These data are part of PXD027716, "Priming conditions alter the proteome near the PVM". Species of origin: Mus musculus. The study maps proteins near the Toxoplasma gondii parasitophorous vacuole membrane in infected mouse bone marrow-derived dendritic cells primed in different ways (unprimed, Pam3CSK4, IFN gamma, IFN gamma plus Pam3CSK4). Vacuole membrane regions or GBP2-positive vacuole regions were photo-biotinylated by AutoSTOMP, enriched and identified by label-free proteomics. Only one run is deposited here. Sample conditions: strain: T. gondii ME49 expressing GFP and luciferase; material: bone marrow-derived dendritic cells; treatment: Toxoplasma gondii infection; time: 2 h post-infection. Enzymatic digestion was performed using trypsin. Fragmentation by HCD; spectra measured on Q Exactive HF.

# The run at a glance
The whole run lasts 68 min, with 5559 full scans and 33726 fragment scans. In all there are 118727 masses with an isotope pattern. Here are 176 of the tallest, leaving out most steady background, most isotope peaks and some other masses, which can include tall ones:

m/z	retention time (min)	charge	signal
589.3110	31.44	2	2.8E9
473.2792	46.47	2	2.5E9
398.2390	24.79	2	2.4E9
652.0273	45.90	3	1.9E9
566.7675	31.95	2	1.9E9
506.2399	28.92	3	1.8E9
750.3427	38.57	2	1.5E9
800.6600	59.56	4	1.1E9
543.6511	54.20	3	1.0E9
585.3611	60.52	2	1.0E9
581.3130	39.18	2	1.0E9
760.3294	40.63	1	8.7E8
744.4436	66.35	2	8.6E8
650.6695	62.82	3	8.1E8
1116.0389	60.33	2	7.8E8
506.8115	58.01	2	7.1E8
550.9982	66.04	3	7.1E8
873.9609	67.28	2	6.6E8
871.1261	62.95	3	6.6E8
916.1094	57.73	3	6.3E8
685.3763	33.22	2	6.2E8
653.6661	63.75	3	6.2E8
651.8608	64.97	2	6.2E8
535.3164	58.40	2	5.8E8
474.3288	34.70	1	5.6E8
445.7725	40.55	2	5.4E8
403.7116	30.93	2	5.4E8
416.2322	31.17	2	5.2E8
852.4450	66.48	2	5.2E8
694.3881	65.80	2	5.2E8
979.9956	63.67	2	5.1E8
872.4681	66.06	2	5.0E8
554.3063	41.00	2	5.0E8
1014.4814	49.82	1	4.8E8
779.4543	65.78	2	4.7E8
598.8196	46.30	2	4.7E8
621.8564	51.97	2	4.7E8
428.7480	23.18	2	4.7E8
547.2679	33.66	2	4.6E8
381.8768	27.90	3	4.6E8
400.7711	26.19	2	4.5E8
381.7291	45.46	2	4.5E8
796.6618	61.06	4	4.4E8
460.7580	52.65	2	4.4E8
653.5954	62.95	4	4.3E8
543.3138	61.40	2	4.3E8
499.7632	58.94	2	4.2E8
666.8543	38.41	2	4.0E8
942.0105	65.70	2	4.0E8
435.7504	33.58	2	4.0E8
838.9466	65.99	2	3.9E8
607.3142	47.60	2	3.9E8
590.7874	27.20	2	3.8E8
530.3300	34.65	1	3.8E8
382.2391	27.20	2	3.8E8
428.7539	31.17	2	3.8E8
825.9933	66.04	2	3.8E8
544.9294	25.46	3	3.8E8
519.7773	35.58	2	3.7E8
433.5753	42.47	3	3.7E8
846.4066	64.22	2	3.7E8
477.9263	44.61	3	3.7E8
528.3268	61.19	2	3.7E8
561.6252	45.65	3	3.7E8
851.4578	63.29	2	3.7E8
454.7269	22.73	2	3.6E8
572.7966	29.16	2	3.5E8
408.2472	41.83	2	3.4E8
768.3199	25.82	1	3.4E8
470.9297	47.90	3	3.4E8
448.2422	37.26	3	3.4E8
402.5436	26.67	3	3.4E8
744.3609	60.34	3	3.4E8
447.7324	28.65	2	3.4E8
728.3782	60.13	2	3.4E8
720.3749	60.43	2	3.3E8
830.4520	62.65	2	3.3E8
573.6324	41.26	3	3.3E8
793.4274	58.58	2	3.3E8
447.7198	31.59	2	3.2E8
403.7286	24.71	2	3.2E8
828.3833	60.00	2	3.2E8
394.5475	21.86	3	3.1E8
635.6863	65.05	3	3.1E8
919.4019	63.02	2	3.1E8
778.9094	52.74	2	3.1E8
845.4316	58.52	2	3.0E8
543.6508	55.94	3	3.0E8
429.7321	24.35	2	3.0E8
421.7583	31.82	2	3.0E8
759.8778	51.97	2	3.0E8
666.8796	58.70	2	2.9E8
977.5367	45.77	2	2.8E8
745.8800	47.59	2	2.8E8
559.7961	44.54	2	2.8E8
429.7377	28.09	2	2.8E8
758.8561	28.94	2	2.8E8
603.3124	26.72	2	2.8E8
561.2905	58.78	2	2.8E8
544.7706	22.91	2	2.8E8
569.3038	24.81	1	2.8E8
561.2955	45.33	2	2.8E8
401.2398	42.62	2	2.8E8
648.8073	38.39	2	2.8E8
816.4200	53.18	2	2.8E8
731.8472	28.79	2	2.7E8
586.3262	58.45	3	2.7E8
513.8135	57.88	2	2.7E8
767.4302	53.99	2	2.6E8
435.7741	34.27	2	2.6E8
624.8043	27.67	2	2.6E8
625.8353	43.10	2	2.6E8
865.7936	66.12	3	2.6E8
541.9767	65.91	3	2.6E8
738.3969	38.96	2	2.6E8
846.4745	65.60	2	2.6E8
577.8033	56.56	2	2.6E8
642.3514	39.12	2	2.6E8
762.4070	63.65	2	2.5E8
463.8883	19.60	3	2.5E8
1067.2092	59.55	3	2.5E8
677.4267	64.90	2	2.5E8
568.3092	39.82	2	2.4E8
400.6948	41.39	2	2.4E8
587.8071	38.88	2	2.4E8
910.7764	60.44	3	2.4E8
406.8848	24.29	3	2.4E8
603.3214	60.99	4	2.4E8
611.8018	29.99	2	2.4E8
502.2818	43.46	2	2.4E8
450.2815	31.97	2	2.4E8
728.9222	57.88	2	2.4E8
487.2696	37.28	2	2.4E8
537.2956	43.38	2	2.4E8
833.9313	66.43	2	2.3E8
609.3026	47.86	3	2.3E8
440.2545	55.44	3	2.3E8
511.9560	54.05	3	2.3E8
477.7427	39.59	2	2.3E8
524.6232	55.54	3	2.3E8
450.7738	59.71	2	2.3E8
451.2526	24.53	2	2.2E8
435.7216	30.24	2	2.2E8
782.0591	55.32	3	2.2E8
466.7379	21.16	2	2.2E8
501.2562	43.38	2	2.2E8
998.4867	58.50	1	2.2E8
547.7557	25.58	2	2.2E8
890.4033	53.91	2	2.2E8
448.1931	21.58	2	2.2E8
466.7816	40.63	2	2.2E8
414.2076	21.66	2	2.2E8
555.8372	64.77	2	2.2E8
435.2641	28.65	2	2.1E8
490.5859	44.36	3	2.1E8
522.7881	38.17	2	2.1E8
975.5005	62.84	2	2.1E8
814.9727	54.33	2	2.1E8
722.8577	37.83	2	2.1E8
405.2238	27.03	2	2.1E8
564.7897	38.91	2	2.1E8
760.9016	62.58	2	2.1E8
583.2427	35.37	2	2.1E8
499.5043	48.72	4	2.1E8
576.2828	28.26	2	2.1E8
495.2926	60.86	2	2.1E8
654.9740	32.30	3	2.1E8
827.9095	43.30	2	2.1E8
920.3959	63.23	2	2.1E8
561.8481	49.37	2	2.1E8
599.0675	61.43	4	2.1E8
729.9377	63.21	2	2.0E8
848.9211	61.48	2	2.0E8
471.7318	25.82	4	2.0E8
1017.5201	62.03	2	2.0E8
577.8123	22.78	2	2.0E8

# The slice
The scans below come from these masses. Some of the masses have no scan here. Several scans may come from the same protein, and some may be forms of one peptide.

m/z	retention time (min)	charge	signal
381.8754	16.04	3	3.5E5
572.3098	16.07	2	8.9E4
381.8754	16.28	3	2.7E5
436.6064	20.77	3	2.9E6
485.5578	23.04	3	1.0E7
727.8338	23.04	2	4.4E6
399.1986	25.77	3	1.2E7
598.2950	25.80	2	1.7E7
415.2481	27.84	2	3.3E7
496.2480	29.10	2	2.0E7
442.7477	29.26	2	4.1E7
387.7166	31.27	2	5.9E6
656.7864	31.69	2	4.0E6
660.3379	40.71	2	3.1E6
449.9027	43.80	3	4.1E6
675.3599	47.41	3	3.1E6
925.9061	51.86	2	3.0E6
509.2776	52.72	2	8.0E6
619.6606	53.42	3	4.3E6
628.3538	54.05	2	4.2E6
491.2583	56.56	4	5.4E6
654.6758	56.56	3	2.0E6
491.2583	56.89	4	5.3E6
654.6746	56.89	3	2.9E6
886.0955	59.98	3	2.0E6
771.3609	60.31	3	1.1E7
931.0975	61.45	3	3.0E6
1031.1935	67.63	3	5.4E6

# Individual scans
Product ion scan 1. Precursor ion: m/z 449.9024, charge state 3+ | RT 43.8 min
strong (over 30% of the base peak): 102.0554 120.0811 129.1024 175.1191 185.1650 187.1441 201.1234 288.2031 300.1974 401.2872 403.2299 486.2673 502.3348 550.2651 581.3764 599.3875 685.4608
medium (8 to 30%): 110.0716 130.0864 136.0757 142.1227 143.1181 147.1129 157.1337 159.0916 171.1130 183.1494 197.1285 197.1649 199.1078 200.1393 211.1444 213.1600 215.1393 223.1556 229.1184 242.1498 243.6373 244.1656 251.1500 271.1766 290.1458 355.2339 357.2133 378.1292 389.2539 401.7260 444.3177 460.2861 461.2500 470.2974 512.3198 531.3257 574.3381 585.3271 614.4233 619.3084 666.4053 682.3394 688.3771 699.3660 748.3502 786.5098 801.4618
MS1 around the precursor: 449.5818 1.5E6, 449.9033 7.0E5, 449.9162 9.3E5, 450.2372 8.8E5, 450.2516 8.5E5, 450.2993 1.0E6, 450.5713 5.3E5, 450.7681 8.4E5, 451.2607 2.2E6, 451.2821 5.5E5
Fragment annotation:
- y1, 175.1191
- a2, 201.1234
- b2, 229.1184
- y2, 290.1458
- b3, 357.2133
- y3, 403.2299
- b4, 470.2974
- y4-CH4SO, 486.2673
- y4, 550.2651
- b5, 585.3271
- b6-NH3, 682.3394
- b6, 699.3660
Sequence: DLKLDNVM[Oxidation]LDR
Confidence in the match: confident
From: Protein kinase C delta type (Prkcd, P28867)

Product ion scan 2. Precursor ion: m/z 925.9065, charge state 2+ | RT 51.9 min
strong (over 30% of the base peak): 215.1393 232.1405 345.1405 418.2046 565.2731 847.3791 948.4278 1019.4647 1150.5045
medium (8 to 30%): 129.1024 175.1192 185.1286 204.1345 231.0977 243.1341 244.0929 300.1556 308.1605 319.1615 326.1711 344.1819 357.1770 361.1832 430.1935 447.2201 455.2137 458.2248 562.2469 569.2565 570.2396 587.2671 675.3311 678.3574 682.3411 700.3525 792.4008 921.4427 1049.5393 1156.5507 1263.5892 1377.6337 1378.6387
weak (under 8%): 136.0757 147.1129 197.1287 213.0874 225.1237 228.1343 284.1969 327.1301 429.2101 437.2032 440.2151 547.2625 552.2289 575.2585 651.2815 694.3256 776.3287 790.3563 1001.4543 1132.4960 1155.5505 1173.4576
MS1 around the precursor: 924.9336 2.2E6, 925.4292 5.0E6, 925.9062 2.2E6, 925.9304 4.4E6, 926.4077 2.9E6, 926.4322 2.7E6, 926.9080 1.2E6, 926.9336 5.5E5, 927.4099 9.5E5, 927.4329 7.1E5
Fragment annotation:
- y1, 175.1192
- b2, 185.1286
- y2, 232.1405
- internal GEG, 244.0929
- b3, 300.1556
- internal ENI, 357.1770
- y3, 361.1832
- y4, 418.2046
- b4-H2O, 429.2101
- b4, 447.2201
- y5-H2O, 547.2625
- y5, 565.2731
- b6, 651.2815
- y6, 678.3574
- y13^2, 776.3287
- y7, 792.4008
- y8, 921.4427
- y9, 1049.5393
- b10, 1173.4576
Sequence: IADFGM[Oxidation]C[Trioxidation]KENIFGEGR
Confidence in the match: probable
From: Protein kinase C delta type (Prkcd, P28867)

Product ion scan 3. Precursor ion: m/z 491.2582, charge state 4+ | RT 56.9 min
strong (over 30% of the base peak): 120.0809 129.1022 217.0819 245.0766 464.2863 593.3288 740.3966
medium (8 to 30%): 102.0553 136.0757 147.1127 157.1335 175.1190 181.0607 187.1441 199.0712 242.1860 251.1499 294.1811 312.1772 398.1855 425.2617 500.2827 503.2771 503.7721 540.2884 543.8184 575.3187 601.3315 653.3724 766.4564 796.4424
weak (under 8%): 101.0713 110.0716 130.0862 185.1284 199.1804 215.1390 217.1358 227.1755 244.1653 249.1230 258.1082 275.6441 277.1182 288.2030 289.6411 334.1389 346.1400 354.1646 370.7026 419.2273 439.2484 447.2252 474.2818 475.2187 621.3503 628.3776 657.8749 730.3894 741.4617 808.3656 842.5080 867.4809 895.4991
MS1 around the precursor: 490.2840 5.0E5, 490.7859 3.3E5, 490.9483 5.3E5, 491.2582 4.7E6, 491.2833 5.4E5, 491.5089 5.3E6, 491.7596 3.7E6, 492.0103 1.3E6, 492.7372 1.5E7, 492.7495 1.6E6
Fragment annotation:
- imm Q, 101.0713
- imm E, 102.0553
- imm H, 110.0716
- y1, 175.1190
- b2, 251.1499
- b5-H2O^2, 289.6411
- y2, 312.1772
- b6-H2O^2, 354.1646
- b3, 398.1855
- y3, 425.2617
- y7-H2O^2, 439.2484
- y8-H2O^2, 503.2771
- y8-NH3^2, 503.7721
- y4, 540.2884
- y5, 653.3724
- y6, 766.4564
- b7-H2O, 808.3656
- y7, 895.4991
Sequence: IHM[Oxidation]PTETLQELLDLHR
Confidence in the match: confident
From: Guanylate-binding protein 1 (Gbp1, Q01514)

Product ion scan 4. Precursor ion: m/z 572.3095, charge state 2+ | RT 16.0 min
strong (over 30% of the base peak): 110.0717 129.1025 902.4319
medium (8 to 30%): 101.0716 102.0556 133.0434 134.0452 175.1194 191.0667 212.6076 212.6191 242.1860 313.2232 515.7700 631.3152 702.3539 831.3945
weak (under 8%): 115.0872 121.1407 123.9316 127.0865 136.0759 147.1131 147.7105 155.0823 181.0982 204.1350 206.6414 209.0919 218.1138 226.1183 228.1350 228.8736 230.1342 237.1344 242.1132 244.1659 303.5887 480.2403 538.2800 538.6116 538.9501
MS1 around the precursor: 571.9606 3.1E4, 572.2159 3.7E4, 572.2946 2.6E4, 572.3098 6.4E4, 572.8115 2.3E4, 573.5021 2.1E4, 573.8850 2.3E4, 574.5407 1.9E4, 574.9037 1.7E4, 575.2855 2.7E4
Fragment annotation:
- imm E, 102.0556
- y1, 175.1194
- b2, 242.1860
- b3, 313.2232
- y10^2, 515.7700
- y6, 631.3152
- y7, 702.3539
- y8, 831.3945
- y9, 902.4319
Sequence: IKAEAAEAANR
Confidence in the match: confident
From: Guanylate-binding protein 1 (Gbp1, Q01514)

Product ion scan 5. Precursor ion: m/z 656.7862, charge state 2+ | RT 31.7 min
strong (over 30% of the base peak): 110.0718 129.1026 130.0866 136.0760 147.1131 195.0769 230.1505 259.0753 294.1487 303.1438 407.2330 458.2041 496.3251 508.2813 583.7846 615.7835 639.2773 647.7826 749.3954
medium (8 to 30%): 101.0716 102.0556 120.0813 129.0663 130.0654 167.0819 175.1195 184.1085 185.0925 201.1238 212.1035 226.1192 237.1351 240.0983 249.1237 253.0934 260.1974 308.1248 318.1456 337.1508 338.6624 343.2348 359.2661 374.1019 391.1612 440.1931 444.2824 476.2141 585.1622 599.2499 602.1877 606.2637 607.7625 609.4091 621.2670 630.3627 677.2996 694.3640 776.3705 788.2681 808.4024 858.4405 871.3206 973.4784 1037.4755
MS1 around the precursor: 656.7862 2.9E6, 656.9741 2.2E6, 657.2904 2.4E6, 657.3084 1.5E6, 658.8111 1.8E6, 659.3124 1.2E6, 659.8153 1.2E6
Fragment annotation:
- a1, 101.0716
- y1-H2O, 129.1026
- y1-NH3, 130.0866
- y1, 147.1131
- b2-CH4SO, 212.1035
- y2-CH4SO, 230.1505
- b2-NH3, 259.0753
- y2, 294.1487
- y3-CH4SO, 343.2348
- b3-NH3, 374.1019
- y3, 407.2330
- y4-CH4SO, 444.2824
- y4, 508.2813
- b5-NH3, 602.1877
- y5-CH4SO, 630.3627
- parent-H2O^2, 647.7826
- y5, 694.3640
- b6-NH3, 788.2681
- y6, 808.4024
- y8-CH4SO, 973.4784
- y8, 1037.4755
Sequence: QM[Oxidation]DNNWTLM[Oxidation]K
Confidence in the match: confident
From: Xaa-Pro aminopeptidase 1 (Xpnpep1, Q6P1B1)

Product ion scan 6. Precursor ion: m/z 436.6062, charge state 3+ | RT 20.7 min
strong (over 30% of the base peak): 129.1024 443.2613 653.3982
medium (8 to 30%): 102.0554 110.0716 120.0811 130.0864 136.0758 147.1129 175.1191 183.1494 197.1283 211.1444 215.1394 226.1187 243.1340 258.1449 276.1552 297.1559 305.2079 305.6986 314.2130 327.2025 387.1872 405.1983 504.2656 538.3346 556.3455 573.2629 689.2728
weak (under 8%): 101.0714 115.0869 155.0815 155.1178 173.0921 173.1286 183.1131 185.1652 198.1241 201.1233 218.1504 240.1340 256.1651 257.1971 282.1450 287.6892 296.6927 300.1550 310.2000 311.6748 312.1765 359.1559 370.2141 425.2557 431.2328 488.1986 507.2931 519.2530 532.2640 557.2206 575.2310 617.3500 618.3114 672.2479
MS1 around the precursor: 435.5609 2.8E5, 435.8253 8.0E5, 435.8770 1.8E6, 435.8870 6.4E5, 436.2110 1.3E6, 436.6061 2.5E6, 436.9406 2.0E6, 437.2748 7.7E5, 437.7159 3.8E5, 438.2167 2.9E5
Fragment annotation:
- imm Q, 101.0714
- b2^2, 129.1024
- y1-NH3, 130.0864
- y1, 147.1129
- y2-NH3, 201.1233
- y2, 218.1504
- b2, 257.1971
- internal PTT-H2O, 282.1450
- internal PQA, 297.1559
- internal PTT, 300.1550
- y6^2, 327.2025
- y4, 443.2613
- internal PLPQA, 507.2931
- b5-H2O, 538.3346
- b5, 556.3455
- y6, 653.3982
Sequence: KKPTTVPLPQAK
Confidence in the match: confident
From: Translocation protein SEC63 homolog (Sec63, Q8VHE0)

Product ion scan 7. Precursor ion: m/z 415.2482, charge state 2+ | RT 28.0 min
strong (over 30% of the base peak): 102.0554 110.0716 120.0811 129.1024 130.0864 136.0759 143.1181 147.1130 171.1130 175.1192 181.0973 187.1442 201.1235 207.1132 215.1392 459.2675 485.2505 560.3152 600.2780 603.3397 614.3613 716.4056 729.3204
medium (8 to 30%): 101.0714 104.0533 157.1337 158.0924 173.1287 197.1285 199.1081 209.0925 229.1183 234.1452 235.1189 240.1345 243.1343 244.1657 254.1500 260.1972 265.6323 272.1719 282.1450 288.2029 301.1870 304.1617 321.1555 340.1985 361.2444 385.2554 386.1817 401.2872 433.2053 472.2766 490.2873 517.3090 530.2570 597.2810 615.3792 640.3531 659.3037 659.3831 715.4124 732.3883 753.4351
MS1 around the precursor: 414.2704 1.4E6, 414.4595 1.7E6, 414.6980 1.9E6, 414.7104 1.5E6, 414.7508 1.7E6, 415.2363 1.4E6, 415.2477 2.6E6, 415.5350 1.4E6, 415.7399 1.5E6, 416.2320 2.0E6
Fragment annotation:
- a2, 143.1181
- y1-NH3, 158.0924
- b2, 171.1130
- y1, 175.1192
- y2, 288.2029
- y4, 459.2675
- y5, 560.3152
- y6, 659.3831
- y7, 716.4056
Sequence: LGVTGNIR
Confidence in the match: confident
From: Protein kinase C delta type (Prkcd, P28867)

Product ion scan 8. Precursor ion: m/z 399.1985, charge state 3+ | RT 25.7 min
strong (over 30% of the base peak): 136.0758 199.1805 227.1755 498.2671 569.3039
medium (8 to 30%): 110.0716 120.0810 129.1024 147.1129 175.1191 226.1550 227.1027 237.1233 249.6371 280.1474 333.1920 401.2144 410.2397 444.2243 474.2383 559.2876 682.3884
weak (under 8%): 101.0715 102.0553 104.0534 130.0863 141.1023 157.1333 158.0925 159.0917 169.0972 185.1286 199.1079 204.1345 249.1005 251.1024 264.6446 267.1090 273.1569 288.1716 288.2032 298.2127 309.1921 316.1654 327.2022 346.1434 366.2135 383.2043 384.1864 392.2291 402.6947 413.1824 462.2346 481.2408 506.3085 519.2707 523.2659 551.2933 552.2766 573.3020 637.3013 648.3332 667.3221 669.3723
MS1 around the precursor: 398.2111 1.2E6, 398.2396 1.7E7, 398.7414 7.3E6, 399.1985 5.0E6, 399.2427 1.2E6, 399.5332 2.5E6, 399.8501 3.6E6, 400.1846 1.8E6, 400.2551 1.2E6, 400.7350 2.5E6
Fragment annotation:
- imm E, 102.0553
- imm M, 104.0534
- y1-H2O, 129.1024
- y1-NH3, 130.0863
- imm Y, 136.0758
- y1, 147.1129
- imm W, 159.0917
- b2, 226.1550
- y4^2, 280.1474
- b3-H2O, 309.1921
- y2-NH3, 316.1654
- b3, 327.2022
- y2, 333.1920
- internal PTM[Oxidation], 346.1434
- b4-CH4SO, 410.2397
- internal PEW, 413.1824
- y3-H2O, 444.2243
- y3, 462.2346
- b4, 474.2383
- y4, 559.2876
- b5-CH4SO, 573.3020
- b5, 637.3013
Sequence: KPTM[Oxidation]YPEWK
Confidence in the match: confident
From: Protein kinase C delta type (Prkcd, P28867)
Probable co-eluting peptide: IIAPPER (2+, m/z 398.24): y1 175.1191, b2 227.1755, b3 298.2127, y3 401.2144, y4 498.2671, y5 569.3039, y6 682.3884

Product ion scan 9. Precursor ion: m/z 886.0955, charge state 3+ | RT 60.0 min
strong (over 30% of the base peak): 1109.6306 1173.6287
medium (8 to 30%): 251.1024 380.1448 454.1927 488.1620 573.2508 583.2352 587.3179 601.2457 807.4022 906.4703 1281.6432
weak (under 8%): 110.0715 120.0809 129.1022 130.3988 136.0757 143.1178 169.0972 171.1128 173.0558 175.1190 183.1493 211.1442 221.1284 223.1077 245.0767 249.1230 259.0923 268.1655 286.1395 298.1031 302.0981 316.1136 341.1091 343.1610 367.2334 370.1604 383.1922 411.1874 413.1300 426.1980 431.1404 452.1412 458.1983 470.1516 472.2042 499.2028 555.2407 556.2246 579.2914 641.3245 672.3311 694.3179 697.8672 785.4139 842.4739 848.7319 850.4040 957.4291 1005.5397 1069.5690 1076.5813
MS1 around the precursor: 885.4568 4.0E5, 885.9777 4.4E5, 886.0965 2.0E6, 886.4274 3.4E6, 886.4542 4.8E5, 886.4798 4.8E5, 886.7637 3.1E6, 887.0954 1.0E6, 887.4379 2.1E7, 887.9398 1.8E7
Fragment annotation:
- imm H, 110.0715
- imm F, 120.0809
- y1-H2O, 129.1022
- imm Y, 136.0757
- a2, 183.1493
- b2, 211.1442
- y7, 850.4040
Sequence: LPSTGEGTQFYLFEHVDNAQQFK
Confidence in the match: possible
From: Heme oxygenase 2 (Hmox2, O70252), if the peptide is right

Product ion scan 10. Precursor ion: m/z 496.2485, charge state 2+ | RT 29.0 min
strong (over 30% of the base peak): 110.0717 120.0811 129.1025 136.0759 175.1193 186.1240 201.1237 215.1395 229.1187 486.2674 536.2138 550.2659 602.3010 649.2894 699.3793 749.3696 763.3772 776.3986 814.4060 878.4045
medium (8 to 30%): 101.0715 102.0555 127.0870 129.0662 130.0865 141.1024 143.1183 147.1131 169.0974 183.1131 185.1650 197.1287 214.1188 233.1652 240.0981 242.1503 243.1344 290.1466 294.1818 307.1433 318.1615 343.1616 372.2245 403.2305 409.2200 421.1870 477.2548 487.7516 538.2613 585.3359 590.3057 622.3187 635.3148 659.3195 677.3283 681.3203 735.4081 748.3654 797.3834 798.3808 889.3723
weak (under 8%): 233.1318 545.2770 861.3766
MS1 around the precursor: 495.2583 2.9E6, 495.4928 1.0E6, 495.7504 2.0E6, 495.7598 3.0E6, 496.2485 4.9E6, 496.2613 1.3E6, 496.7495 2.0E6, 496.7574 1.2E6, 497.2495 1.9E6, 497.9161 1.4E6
Relative to scan 1, this peptide measures about 356.20 Da lighter. Recurring here: scan 1's y1, y2, y3 and y4. Shifted by that mass: scan 1's b5 to 229.1187 (b2 here), b6 to 343.1616 (b3 here).
Fragment annotation:
- y1, 175.1193
- a2, 201.1237
- b2, 229.1187
- y2, 290.1466
- b3, 343.1616
- y3, 403.2305
- y4-CH4SO, 486.2674
- y4, 550.2659
- y5-CH4SO, 585.3359
- y6-CH4SO, 699.3793
- y6, 763.3772
- y7-CH4SO, 814.4060
- y7-NH3, 861.3766
- y7, 878.4045
Sequence: LDNVM[Oxidation]LDR
Confidence in the match: confident
From: Protein kinase C delta type (Prkcd, P28867)

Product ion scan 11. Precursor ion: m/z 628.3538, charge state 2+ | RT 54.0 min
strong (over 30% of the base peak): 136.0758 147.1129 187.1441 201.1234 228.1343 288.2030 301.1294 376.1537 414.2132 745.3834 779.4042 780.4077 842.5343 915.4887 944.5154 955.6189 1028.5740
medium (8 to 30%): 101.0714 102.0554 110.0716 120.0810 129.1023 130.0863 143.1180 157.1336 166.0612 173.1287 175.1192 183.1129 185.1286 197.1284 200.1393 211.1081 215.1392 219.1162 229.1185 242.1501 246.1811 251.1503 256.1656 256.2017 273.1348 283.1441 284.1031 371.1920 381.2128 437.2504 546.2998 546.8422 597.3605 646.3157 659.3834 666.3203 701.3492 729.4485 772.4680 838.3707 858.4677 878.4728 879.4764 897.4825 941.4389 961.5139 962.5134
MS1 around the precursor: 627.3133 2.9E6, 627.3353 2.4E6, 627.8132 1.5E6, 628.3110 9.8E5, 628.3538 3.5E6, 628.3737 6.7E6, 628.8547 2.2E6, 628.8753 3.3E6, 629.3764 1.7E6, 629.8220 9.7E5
Fragment annotation:
- imm E, 102.0554
- y1, 175.1192
- a2, 200.1393
- b2-NH3, 211.1081
- b2, 228.1343
- y2, 288.2030
- b4-NH3, 381.2128
- y5, 646.3157
- y6, 745.3834
- y7, 858.4677
- y8-H2O, 897.4825
- y8, 915.4887
- y9, 1028.5740
Sequence: LNLGLVNEDIR
Confidence in the match: confident
From: Guanine nucleotide exchange protein SMCR8 (Smcr8, Q3UMB5)

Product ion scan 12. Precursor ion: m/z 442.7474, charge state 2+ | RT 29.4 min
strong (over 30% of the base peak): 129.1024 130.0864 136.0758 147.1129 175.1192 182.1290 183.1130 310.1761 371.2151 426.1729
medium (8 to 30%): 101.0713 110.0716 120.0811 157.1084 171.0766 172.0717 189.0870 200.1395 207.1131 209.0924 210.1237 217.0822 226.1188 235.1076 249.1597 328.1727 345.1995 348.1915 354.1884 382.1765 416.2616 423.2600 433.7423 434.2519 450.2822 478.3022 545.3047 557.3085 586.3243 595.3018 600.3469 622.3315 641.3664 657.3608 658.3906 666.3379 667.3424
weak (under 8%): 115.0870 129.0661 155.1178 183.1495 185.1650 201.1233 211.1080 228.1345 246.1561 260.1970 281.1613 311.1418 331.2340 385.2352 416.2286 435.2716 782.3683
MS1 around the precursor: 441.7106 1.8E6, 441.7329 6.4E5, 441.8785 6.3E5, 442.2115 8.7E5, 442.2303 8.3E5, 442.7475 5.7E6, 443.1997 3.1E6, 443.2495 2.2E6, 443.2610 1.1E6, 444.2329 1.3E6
Fragment annotation:
- imm F, 120.0811
- y1-H2O, 129.1024
- y1-NH3, 130.0864
- imm Y, 136.0758
- y1, 147.1129
- b2-H2O, 226.1188
- y2, 260.1970
- y3, 331.2340
- internal YFA, 382.1765
- y6^2, 385.2352
- parent-H2O^2, 433.7423
- y4, 478.3022
- y5, 641.3664
Sequence: DKYFAIK
Confidence in the match: confident
From: Protein kinase C delta type (Prkcd, P28867)

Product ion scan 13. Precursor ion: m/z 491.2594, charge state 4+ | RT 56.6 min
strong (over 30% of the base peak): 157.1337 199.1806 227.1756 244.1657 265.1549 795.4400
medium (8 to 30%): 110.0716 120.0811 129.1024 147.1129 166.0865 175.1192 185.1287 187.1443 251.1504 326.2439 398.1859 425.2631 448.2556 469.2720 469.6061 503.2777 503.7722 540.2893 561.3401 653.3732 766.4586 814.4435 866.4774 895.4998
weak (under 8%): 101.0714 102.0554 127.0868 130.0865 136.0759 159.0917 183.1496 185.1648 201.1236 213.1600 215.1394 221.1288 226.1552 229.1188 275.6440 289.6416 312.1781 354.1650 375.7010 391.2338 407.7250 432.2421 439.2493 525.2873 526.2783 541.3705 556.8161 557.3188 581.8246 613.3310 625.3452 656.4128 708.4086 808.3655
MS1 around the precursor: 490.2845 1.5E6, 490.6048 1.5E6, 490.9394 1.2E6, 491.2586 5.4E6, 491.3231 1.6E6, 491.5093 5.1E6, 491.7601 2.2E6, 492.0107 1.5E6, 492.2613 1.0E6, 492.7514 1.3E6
Same precursor as scan 3 and at about the same time. Recurring here: that scan's b3, y1, y2, y3, y4, y5, y6 and y7.
Fragment annotation:
- imm Q, 101.0714
- imm E, 102.0554
- imm H, 110.0716
- y1, 175.1192
- b2, 251.1504
- b5-H2O^2, 289.6416
- y2, 312.1781
- b6-H2O^2, 354.1650
- b3, 398.1859
- y3, 425.2631
- y7-H2O^2, 439.2493
- y7^2, 448.2556
- y8-H2O^2, 503.2777
- y8-NH3^2, 503.7722
- y4, 540.2893
- y5, 653.3732
- y6, 766.4586
- b7-H2O, 808.3655
- y7, 895.4998
Sequence: IHM[Oxidation]PTETLQELLDLHR
Confidence in the match: confident
From: Guanylate-binding protein 1 (Gbp1, Q01514)
Probable co-eluting peptide: IASFLGFPK (2+, m/z 490.28): y1 147.1129, b2 185.1287, y2 244.1657, y3 391.2338, y5 561.3401, y6 708.4086, y7 795.4400, y8 866.4774

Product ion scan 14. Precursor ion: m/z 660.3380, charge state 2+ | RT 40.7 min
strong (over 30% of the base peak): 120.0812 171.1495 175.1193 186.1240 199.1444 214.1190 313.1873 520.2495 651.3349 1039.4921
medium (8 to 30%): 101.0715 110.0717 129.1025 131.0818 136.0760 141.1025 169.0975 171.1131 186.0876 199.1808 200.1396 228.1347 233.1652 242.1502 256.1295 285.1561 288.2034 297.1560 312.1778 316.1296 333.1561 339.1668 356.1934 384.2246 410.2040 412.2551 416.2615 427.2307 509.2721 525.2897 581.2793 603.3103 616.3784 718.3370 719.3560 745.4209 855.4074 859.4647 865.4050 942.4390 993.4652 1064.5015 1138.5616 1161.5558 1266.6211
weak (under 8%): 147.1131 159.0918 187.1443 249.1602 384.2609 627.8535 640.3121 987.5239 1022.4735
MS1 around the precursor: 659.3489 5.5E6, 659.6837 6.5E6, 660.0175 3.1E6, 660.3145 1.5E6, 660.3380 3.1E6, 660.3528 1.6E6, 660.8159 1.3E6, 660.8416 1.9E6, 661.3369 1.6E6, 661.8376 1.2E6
Fragment annotation:
- a1, 101.0715
- imm F, 120.0812
- y1, 175.1193
- b2, 186.0876
- y2, 288.2034
- b3-NH3, 316.1296
- b3, 333.1561
- y3, 416.2615
- y5, 616.3784
- parent-H2O^2, 651.3349
- y6, 745.4209
- y7, 859.4647
- y8, 987.5239
Sequence: QGFQNESLQLR
Confidence in the match: confident
From: Guanylate-binding protein 1 (Gbp1, Q01514)
Probable co-eluting peptide: VVNVANLGAVPSSQDNVHR (3+, m/z 659.35): b2 199.1444, y2 312.1778, b3 313.1873, b4 412.2551, y4 525.2897, y7 855.4074, y8 942.4390, y9 1039.4921, y10 1138.5616, y12 1266.6211

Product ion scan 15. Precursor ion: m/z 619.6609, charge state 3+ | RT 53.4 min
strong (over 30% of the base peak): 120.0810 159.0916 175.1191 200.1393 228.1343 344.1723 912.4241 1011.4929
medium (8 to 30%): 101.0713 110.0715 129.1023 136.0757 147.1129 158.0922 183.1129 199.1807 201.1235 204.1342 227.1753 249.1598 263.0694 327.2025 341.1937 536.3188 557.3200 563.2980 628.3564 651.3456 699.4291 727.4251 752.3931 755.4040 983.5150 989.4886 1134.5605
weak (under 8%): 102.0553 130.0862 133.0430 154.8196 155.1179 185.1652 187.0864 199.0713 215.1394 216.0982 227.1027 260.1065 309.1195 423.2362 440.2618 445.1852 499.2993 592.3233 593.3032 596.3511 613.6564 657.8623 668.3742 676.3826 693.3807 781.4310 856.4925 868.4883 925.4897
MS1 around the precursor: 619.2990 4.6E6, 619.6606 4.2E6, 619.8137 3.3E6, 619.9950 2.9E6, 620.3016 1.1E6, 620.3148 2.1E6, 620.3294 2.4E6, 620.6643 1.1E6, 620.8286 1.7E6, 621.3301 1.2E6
Fragment annotation:
- imm H, 110.0715
- imm F, 120.0810
- y1-H2O, 129.1023
- y1-NH3, 130.0862
- y1, 147.1129
- y2, 204.1342
- y3, 341.1937
- y4-NH3, 423.2362
- y4, 440.2618
- y5-NH3, 536.3188
- b5, 557.3200
- parent-H2O^3, 613.6564
- b6, 628.3564
- y6-NH3, 651.3456
- y6, 668.3742
- a7, 699.4291
- b7, 727.4251
- y7, 755.4040
- y8, 868.4883
- b9-CH4SO, 925.4897
- y9, 983.5150
- b9, 989.4886
Sequence: RPFGVAVM[Oxidation]DISDIVHGK
Confidence in the match: confident
From: Dedicator of cytokinesis protein 5 (Dock5, B2RY04)
Probable co-eluting peptide: NLVC[Carbamidomethyl]TDLFTR (2+, m/z 619.81): y1 175.1191, b2 228.1343, b3 327.2025, y6 752.3931, y7 912.4241, y8 1011.4929

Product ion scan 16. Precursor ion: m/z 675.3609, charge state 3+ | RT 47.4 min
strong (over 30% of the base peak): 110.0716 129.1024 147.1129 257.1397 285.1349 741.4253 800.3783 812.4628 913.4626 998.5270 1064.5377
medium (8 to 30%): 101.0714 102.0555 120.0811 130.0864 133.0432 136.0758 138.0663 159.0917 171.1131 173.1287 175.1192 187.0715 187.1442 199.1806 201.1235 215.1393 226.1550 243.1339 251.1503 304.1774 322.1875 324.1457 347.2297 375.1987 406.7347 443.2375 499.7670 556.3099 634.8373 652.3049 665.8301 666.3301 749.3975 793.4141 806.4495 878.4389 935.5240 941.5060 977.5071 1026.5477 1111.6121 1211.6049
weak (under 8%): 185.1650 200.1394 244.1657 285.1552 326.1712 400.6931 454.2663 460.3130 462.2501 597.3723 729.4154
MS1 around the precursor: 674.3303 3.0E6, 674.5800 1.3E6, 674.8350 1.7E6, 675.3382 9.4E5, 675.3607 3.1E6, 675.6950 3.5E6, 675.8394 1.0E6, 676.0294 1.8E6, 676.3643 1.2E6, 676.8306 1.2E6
Fragment annotation:
- imm E, 102.0555
- imm H, 110.0716
- y1-H2O, 129.1024
- y1-NH3, 130.0864
- y1, 147.1129
- internal LG, 171.1131
- internal IS-CO, 173.1287
- internal GE, 187.0715
- internal IS, 201.1235
- b2, 226.1550
- internal HI, 251.1503
- internal PEV, 326.1712
- y3, 347.2297
- b8^2, 400.6931
- y8^2, 406.7347
- b4, 454.2663
- y4, 460.3130
- y9-H2O^2, 462.2501
- y10^2, 499.7670
- y11^2, 556.3099
- y5, 597.3723
- y7, 741.4253
- b8, 800.3783
- y8, 812.4628
- b9, 913.4626
- y9, 941.5060
- y10, 998.5270
- b10, 1026.5477
- y11, 1111.6121
Sequence: KPEVSGSDILGEAGSHISLK
Confidence in the match: confident
From: a variant or close relative of Protein kinase C delta type (Prkcd, P28867)

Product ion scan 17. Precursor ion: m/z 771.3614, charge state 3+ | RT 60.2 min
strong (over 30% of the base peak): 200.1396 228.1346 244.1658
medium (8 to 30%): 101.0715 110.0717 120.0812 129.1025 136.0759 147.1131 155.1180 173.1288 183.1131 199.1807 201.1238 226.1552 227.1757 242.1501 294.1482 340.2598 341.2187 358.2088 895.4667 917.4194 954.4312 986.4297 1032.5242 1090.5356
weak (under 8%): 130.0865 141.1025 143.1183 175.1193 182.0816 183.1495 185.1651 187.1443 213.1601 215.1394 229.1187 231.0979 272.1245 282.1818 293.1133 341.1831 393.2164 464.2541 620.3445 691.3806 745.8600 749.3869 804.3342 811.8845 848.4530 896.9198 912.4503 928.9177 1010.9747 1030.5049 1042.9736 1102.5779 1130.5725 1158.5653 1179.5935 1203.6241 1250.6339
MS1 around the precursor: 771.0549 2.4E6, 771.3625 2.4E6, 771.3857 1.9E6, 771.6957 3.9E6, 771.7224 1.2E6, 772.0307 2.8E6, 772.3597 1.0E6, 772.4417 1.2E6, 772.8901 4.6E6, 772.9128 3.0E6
Fragment annotation:
- imm Q, 101.0715
- imm H, 110.0717
- imm F, 120.0812
- y1-H2O, 129.1025
- y1-NH3, 130.0865
- y1, 147.1131
- internal LI-CO, 199.1807
- a2, 200.1396
- internal ID-CO, 201.1238
- y2-H2O, 226.1552
- internal LI, 227.1757
- b2, 228.1346
- internal ID, 229.1187
- y2, 244.1658
- y3-NH3, 341.1831
- b3, 341.2187
- y3, 358.2088
- y6, 691.3806
- y13-NH3^2, 745.8600
- y14^2, 811.8845
- y8, 895.4667
- y16-CH4SO^2, 896.9198
- y16^2, 928.9177
- y17-CH4SO^2, 954.4312
- y17^2, 986.4297
- y18-CH4SO^2, 1010.9747
- y9, 1032.5242
- y18^2, 1042.9736
- y10, 1179.5935
- y11, 1250.6339
Sequence: NLIDSM[Oxidation]DQEAFHGFSFVNPK
Confidence in the match: confident
From: Protein kinase C delta type (Prkcd, P28867)

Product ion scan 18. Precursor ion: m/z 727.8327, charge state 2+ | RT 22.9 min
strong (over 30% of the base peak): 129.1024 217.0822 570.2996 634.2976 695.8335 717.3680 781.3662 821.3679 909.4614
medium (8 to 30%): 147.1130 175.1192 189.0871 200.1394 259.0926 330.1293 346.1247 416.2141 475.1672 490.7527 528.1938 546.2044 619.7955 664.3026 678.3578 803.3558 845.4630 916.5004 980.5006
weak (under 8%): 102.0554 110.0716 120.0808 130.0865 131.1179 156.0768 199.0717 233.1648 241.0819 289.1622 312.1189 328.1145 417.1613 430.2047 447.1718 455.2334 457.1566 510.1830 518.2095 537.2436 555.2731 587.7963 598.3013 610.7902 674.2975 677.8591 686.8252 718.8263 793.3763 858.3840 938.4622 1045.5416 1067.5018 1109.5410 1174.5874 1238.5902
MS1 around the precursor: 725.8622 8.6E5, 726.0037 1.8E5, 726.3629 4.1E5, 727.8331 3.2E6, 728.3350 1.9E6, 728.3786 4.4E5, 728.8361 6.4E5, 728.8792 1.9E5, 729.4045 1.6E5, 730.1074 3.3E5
Fragment annotation:
- imm E, 102.0554
- imm F, 120.0808
- y1, 175.1192
- a2, 189.0871
- b2-H2O, 199.0717
- internal AK, 200.1394
- b2, 217.0822
- internal EE-H2O, 241.0819
- internal EE, 259.0926
- y2, 289.1622
- internal EEA-H2O, 312.1189
- b3-H2O, 328.1145
- internal EEA, 330.1293
- b3, 346.1247
- a4, 447.1718
- y7^2, 455.2334
- b4-H2O, 457.1566
- b4, 475.1672
- y8^2, 490.7527
- a5, 518.2095
- b5-H2O, 528.1938
- y4, 537.2436
- b5, 546.2044
- y9^2, 555.2731
- y5-CH4SO, 570.2996
- y10-CH4SO^2, 587.7963
- y10-H2O^2, 610.7902
- y10^2, 619.7955
- y5, 634.2976
- b6, 674.2975
- parent-CH4SO^2, 695.8335
- y6-CH4SO, 717.3680
- parent-H2O^2, 718.8263
- y6, 781.3662
- a7, 793.3763
- b7-H2O, 803.3558
- b7, 821.3679
- y7-CH4SO, 845.4630
- y7, 909.4614
- y8-CH4SO, 916.5004
- y8, 980.5006
- y9-CH4SO, 1045.5416
- y9, 1109.5410
- y10-CH4SO, 1174.5874
- y10, 1238.5902
Sequence: SEEEAKFPTM[Oxidation]NR
Confidence in the match: confident
From: Protein kinase C delta type (Prkcd, P28867)

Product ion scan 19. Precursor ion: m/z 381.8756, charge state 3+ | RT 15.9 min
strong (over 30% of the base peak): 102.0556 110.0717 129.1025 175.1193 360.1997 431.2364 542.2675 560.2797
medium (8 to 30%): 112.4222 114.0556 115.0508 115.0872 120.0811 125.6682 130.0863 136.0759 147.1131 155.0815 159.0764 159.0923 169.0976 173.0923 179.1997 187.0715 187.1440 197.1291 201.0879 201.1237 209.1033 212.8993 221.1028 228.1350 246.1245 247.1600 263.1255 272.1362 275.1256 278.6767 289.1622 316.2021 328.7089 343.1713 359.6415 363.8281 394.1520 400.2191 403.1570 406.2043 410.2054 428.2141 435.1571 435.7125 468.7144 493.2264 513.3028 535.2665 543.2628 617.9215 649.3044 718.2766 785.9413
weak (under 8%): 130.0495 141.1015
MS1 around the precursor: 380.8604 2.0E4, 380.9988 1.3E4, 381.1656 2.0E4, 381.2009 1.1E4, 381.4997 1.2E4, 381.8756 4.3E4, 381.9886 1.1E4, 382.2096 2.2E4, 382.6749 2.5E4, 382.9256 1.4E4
Fragment annotation:
- imm E, 102.0556
- y1, 175.1193
- y2-NH3, 272.1362
- y2, 289.1622
- y3-NH3, 343.1713
- y3, 360.1997
- internal KAEA, 400.2191
- y4, 431.2364
- b5, 513.3028
- y5-H2O, 542.2675
- y5, 560.2797
Sequence: IKAEAAEAANR
Confidence in the match: confident
From: Guanylate-binding protein 1 (Gbp1, Q01514)
Probable co-eluting peptide: HHC[Carbamidomethyl]PADSPASWM[Oxidation]HAHHGSSR (6+, m/z 381.00): b2 275.1256, y4 406.2043, b3 435.1571, y5 543.2628, b6 718.2766

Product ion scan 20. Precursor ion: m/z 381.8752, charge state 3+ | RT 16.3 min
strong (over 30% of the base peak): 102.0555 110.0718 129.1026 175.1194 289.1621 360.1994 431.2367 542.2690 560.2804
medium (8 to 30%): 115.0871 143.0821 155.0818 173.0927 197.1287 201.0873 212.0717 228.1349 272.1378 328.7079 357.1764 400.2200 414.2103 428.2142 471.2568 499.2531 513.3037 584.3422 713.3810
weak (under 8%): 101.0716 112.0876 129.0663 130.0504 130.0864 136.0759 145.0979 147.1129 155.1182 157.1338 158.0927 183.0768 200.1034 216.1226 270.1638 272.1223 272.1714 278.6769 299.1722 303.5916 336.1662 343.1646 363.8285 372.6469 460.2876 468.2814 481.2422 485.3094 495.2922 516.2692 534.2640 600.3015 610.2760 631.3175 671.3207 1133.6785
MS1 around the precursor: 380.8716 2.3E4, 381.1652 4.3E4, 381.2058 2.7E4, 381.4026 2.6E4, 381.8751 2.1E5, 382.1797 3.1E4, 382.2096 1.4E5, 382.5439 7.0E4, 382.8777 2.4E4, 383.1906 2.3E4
The same precursor as scan 19 and at about the same time. Recurring here: that scan's b5, y1, y2, y3, y4 and y5.
Fragment annotation:
- imm E, 102.0555
- imm R-NH3, 112.0876
- internal AA-CO, 115.0871
- internal AA, 143.0821
- y1-NH3, 158.0927
- internal AE-CO, 173.0927
- y1, 175.1194
- internal AE-H2O, 183.0768
- internal AE, 201.0873
- y4^2, 216.1226
- internal AEA, 272.1223
- y2-NH3, 272.1378
- y2, 289.1621
- y7-NH3^2, 343.1646
- y3, 360.1994
- internal KAEA, 400.2200
- y4-NH3, 414.2103
- y4, 431.2367
- a5, 485.3094
- b5-H2O, 495.2922
- b5, 513.3037
- y5-H2O, 542.2690
- y5, 560.2804
- b6, 584.3422
- y6, 631.3175
- b7, 713.3810
Sequence: IKAEAAEAANR
Confidence in the match: probable
From: Guanylate-binding protein 1 (Gbp1, Q01514)

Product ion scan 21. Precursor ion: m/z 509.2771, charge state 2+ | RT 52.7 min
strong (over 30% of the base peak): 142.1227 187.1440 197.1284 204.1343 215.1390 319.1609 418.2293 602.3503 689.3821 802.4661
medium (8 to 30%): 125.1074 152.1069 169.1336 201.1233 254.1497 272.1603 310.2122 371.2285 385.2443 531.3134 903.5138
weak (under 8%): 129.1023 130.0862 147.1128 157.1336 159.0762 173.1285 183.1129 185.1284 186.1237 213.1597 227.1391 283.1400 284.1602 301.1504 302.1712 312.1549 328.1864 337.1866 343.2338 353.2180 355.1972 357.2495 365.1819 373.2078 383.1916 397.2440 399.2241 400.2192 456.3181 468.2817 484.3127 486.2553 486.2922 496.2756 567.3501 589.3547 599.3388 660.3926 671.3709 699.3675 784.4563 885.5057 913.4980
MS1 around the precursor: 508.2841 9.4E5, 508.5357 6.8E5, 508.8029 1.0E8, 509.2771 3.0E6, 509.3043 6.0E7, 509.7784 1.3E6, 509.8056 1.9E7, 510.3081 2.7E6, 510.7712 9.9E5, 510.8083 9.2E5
Fragment annotation:
- y1-H2O, 129.1023
- y1-NH3, 130.0862
- y1, 147.1128
- y4-H2O, 456.3181
- y5, 589.3547
- y6, 660.3926
Sequence: EDLADTLLK
Confidence in the match: probable
From: Guanylate-binding protein 1 (Gbp1, Q01514)
Probable co-eluting peptide: LTLSALVDGK (2+, m/z 508.80): y2 204.1343, b2 215.1390, y3 319.1609, y4 418.2293, b5 486.2922, y5 531.3134, y6 602.3503, y7 689.3821, y8 802.4661, y9 903.5138

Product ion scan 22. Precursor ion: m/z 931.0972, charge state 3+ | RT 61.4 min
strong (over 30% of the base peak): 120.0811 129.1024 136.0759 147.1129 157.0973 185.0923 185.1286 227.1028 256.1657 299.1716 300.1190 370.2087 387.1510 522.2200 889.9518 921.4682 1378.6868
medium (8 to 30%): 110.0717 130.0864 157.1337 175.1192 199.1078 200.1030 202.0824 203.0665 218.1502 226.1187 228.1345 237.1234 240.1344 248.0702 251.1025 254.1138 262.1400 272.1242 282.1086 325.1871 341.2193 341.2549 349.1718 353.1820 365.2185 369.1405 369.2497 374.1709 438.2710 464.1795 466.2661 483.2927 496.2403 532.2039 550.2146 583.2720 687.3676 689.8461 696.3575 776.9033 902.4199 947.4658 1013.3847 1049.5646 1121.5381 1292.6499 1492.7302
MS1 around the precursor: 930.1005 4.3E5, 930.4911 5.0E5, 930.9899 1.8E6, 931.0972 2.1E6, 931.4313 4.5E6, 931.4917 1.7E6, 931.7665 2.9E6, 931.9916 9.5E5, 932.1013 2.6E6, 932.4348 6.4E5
Fragment annotation:
- imm F, 120.0811
- y1-H2O, 129.1024
- y1-NH3, 130.0864
- imm Y, 136.0759
- y1, 147.1129
- a2, 157.0973
- b2, 185.0923
- internal PE-CO, 199.1078
- internal SN, 202.0824
- internal SD, 203.0665
- internal PQ, 226.1187
- internal PE, 227.1028
- internal LN, 228.1345
- internal YS, 251.1025
- b3-H2O, 254.1138
- y2, 262.1400
- b3, 272.1242
- internal PSD-H2O, 282.1086
- internal PSD, 300.1190
- y3, 349.1718
- b4-H2O, 369.1405
- internal PEF, 374.1709
- b4, 387.1510
- internal SNFD, 464.1795
- y4, 496.2403
- a5, 522.2200
- b5-H2O, 532.2039
- b5, 550.2146
- y5, 583.2720
- y6, 696.3575
- y13^2, 776.9033
- y15^2, 889.9518
- y8, 921.4682
- y16^2, 947.4658
- b9, 1013.3847
- y9, 1049.5646
- y19^2, 1121.5381
- y11, 1292.6499
Sequence: SPSDYSNFDPEFLNEKPQLSFSDK
Confidence in the match: confident
From: Protein kinase C delta type (Prkcd, P28867)
Probable co-eluting peptide: LAALNPESNTSGLDIFAK (2+, m/z 930.99): b2 185.1286, y2 218.1502, b3 256.1657, y3 365.2185, b4 369.2497, b5 483.2927, y13 1378.6868, y14 1492.7302

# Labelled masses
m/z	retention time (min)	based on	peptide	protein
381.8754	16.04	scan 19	IKAEAAEAANR	Gbp1
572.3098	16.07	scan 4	IKAEAAEAANR	Gbp1
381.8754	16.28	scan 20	IKAEAAEAANR	Gbp1
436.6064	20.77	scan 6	KKPTTVPLPQAK	Sec63
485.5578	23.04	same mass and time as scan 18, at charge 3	SEEEAKFPTM[Oxidation]NR	Prkcd
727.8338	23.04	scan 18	SEEEAKFPTM[Oxidation]NR	Prkcd
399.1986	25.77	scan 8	KPTM[Oxidation]YPEWK	Prkcd
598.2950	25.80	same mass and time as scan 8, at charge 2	KPTM[Oxidation]YPEWK	Prkcd
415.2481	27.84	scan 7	LGVTGNIR	Prkcd
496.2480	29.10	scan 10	LDNVM[Oxidation]LDR	Prkcd
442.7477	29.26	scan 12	DKYFAIK	Prkcd
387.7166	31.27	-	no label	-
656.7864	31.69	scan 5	QM[Oxidation]DNNWTLM[Oxidation]K	Xpnpep1
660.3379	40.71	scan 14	QGFQNESLQLR	Gbp1
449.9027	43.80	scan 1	DLKLDNVM[Oxidation]LDR	Prkcd
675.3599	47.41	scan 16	KPEVSGSDILGEAGSHISLK	a variant or close relative of Prkcd
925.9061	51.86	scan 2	IADFGM[Oxidation]C[Trioxidation]KENIFGEGR	Prkcd
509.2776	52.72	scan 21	EDLADTLLK	Gbp1
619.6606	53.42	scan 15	RPFGVAVM[Oxidation]DISDIVHGK	Dock5
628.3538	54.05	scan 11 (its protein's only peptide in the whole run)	LNLGLVNEDIR	Smcr8 (rests on one peptide)
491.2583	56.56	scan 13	IHM[Oxidation]PTETLQELLDLHR	Gbp1
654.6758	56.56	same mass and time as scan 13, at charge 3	IHM[Oxidation]PTETLQELLDLHR	Gbp1
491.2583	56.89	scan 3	IHM[Oxidation]PTETLQELLDLHR	Gbp1
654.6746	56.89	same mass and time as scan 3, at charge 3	IHM[Oxidation]PTETLQELLDLHR	Gbp1
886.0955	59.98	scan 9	LPSTGEGTQFYLFEHVDNAQQFK (uncertain)	Hmox2, if the peptide is right
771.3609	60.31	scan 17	NLIDSM[Oxidation]DQEAFHGFSFVNPK	Prkcd
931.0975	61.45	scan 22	SPSDYSNFDPEFLNEKPQLSFSDK	Prkcd
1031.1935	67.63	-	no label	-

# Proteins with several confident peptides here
- Scans 1, 2, 7, 8, 10, 12, 16, 17, 18 and 22: 10 peptides of Protein kinase C delta type (Prkcd, P28867) or of its close relatives.
- Scans 3, 4, 13, 14, 19, 20 and 21: 4 peptides of Guanylate-binding protein 1 (Gbp1, Q01514). These scans cover residues 341-356, 467-475, 492-502 and 561-571 of its 589 residues.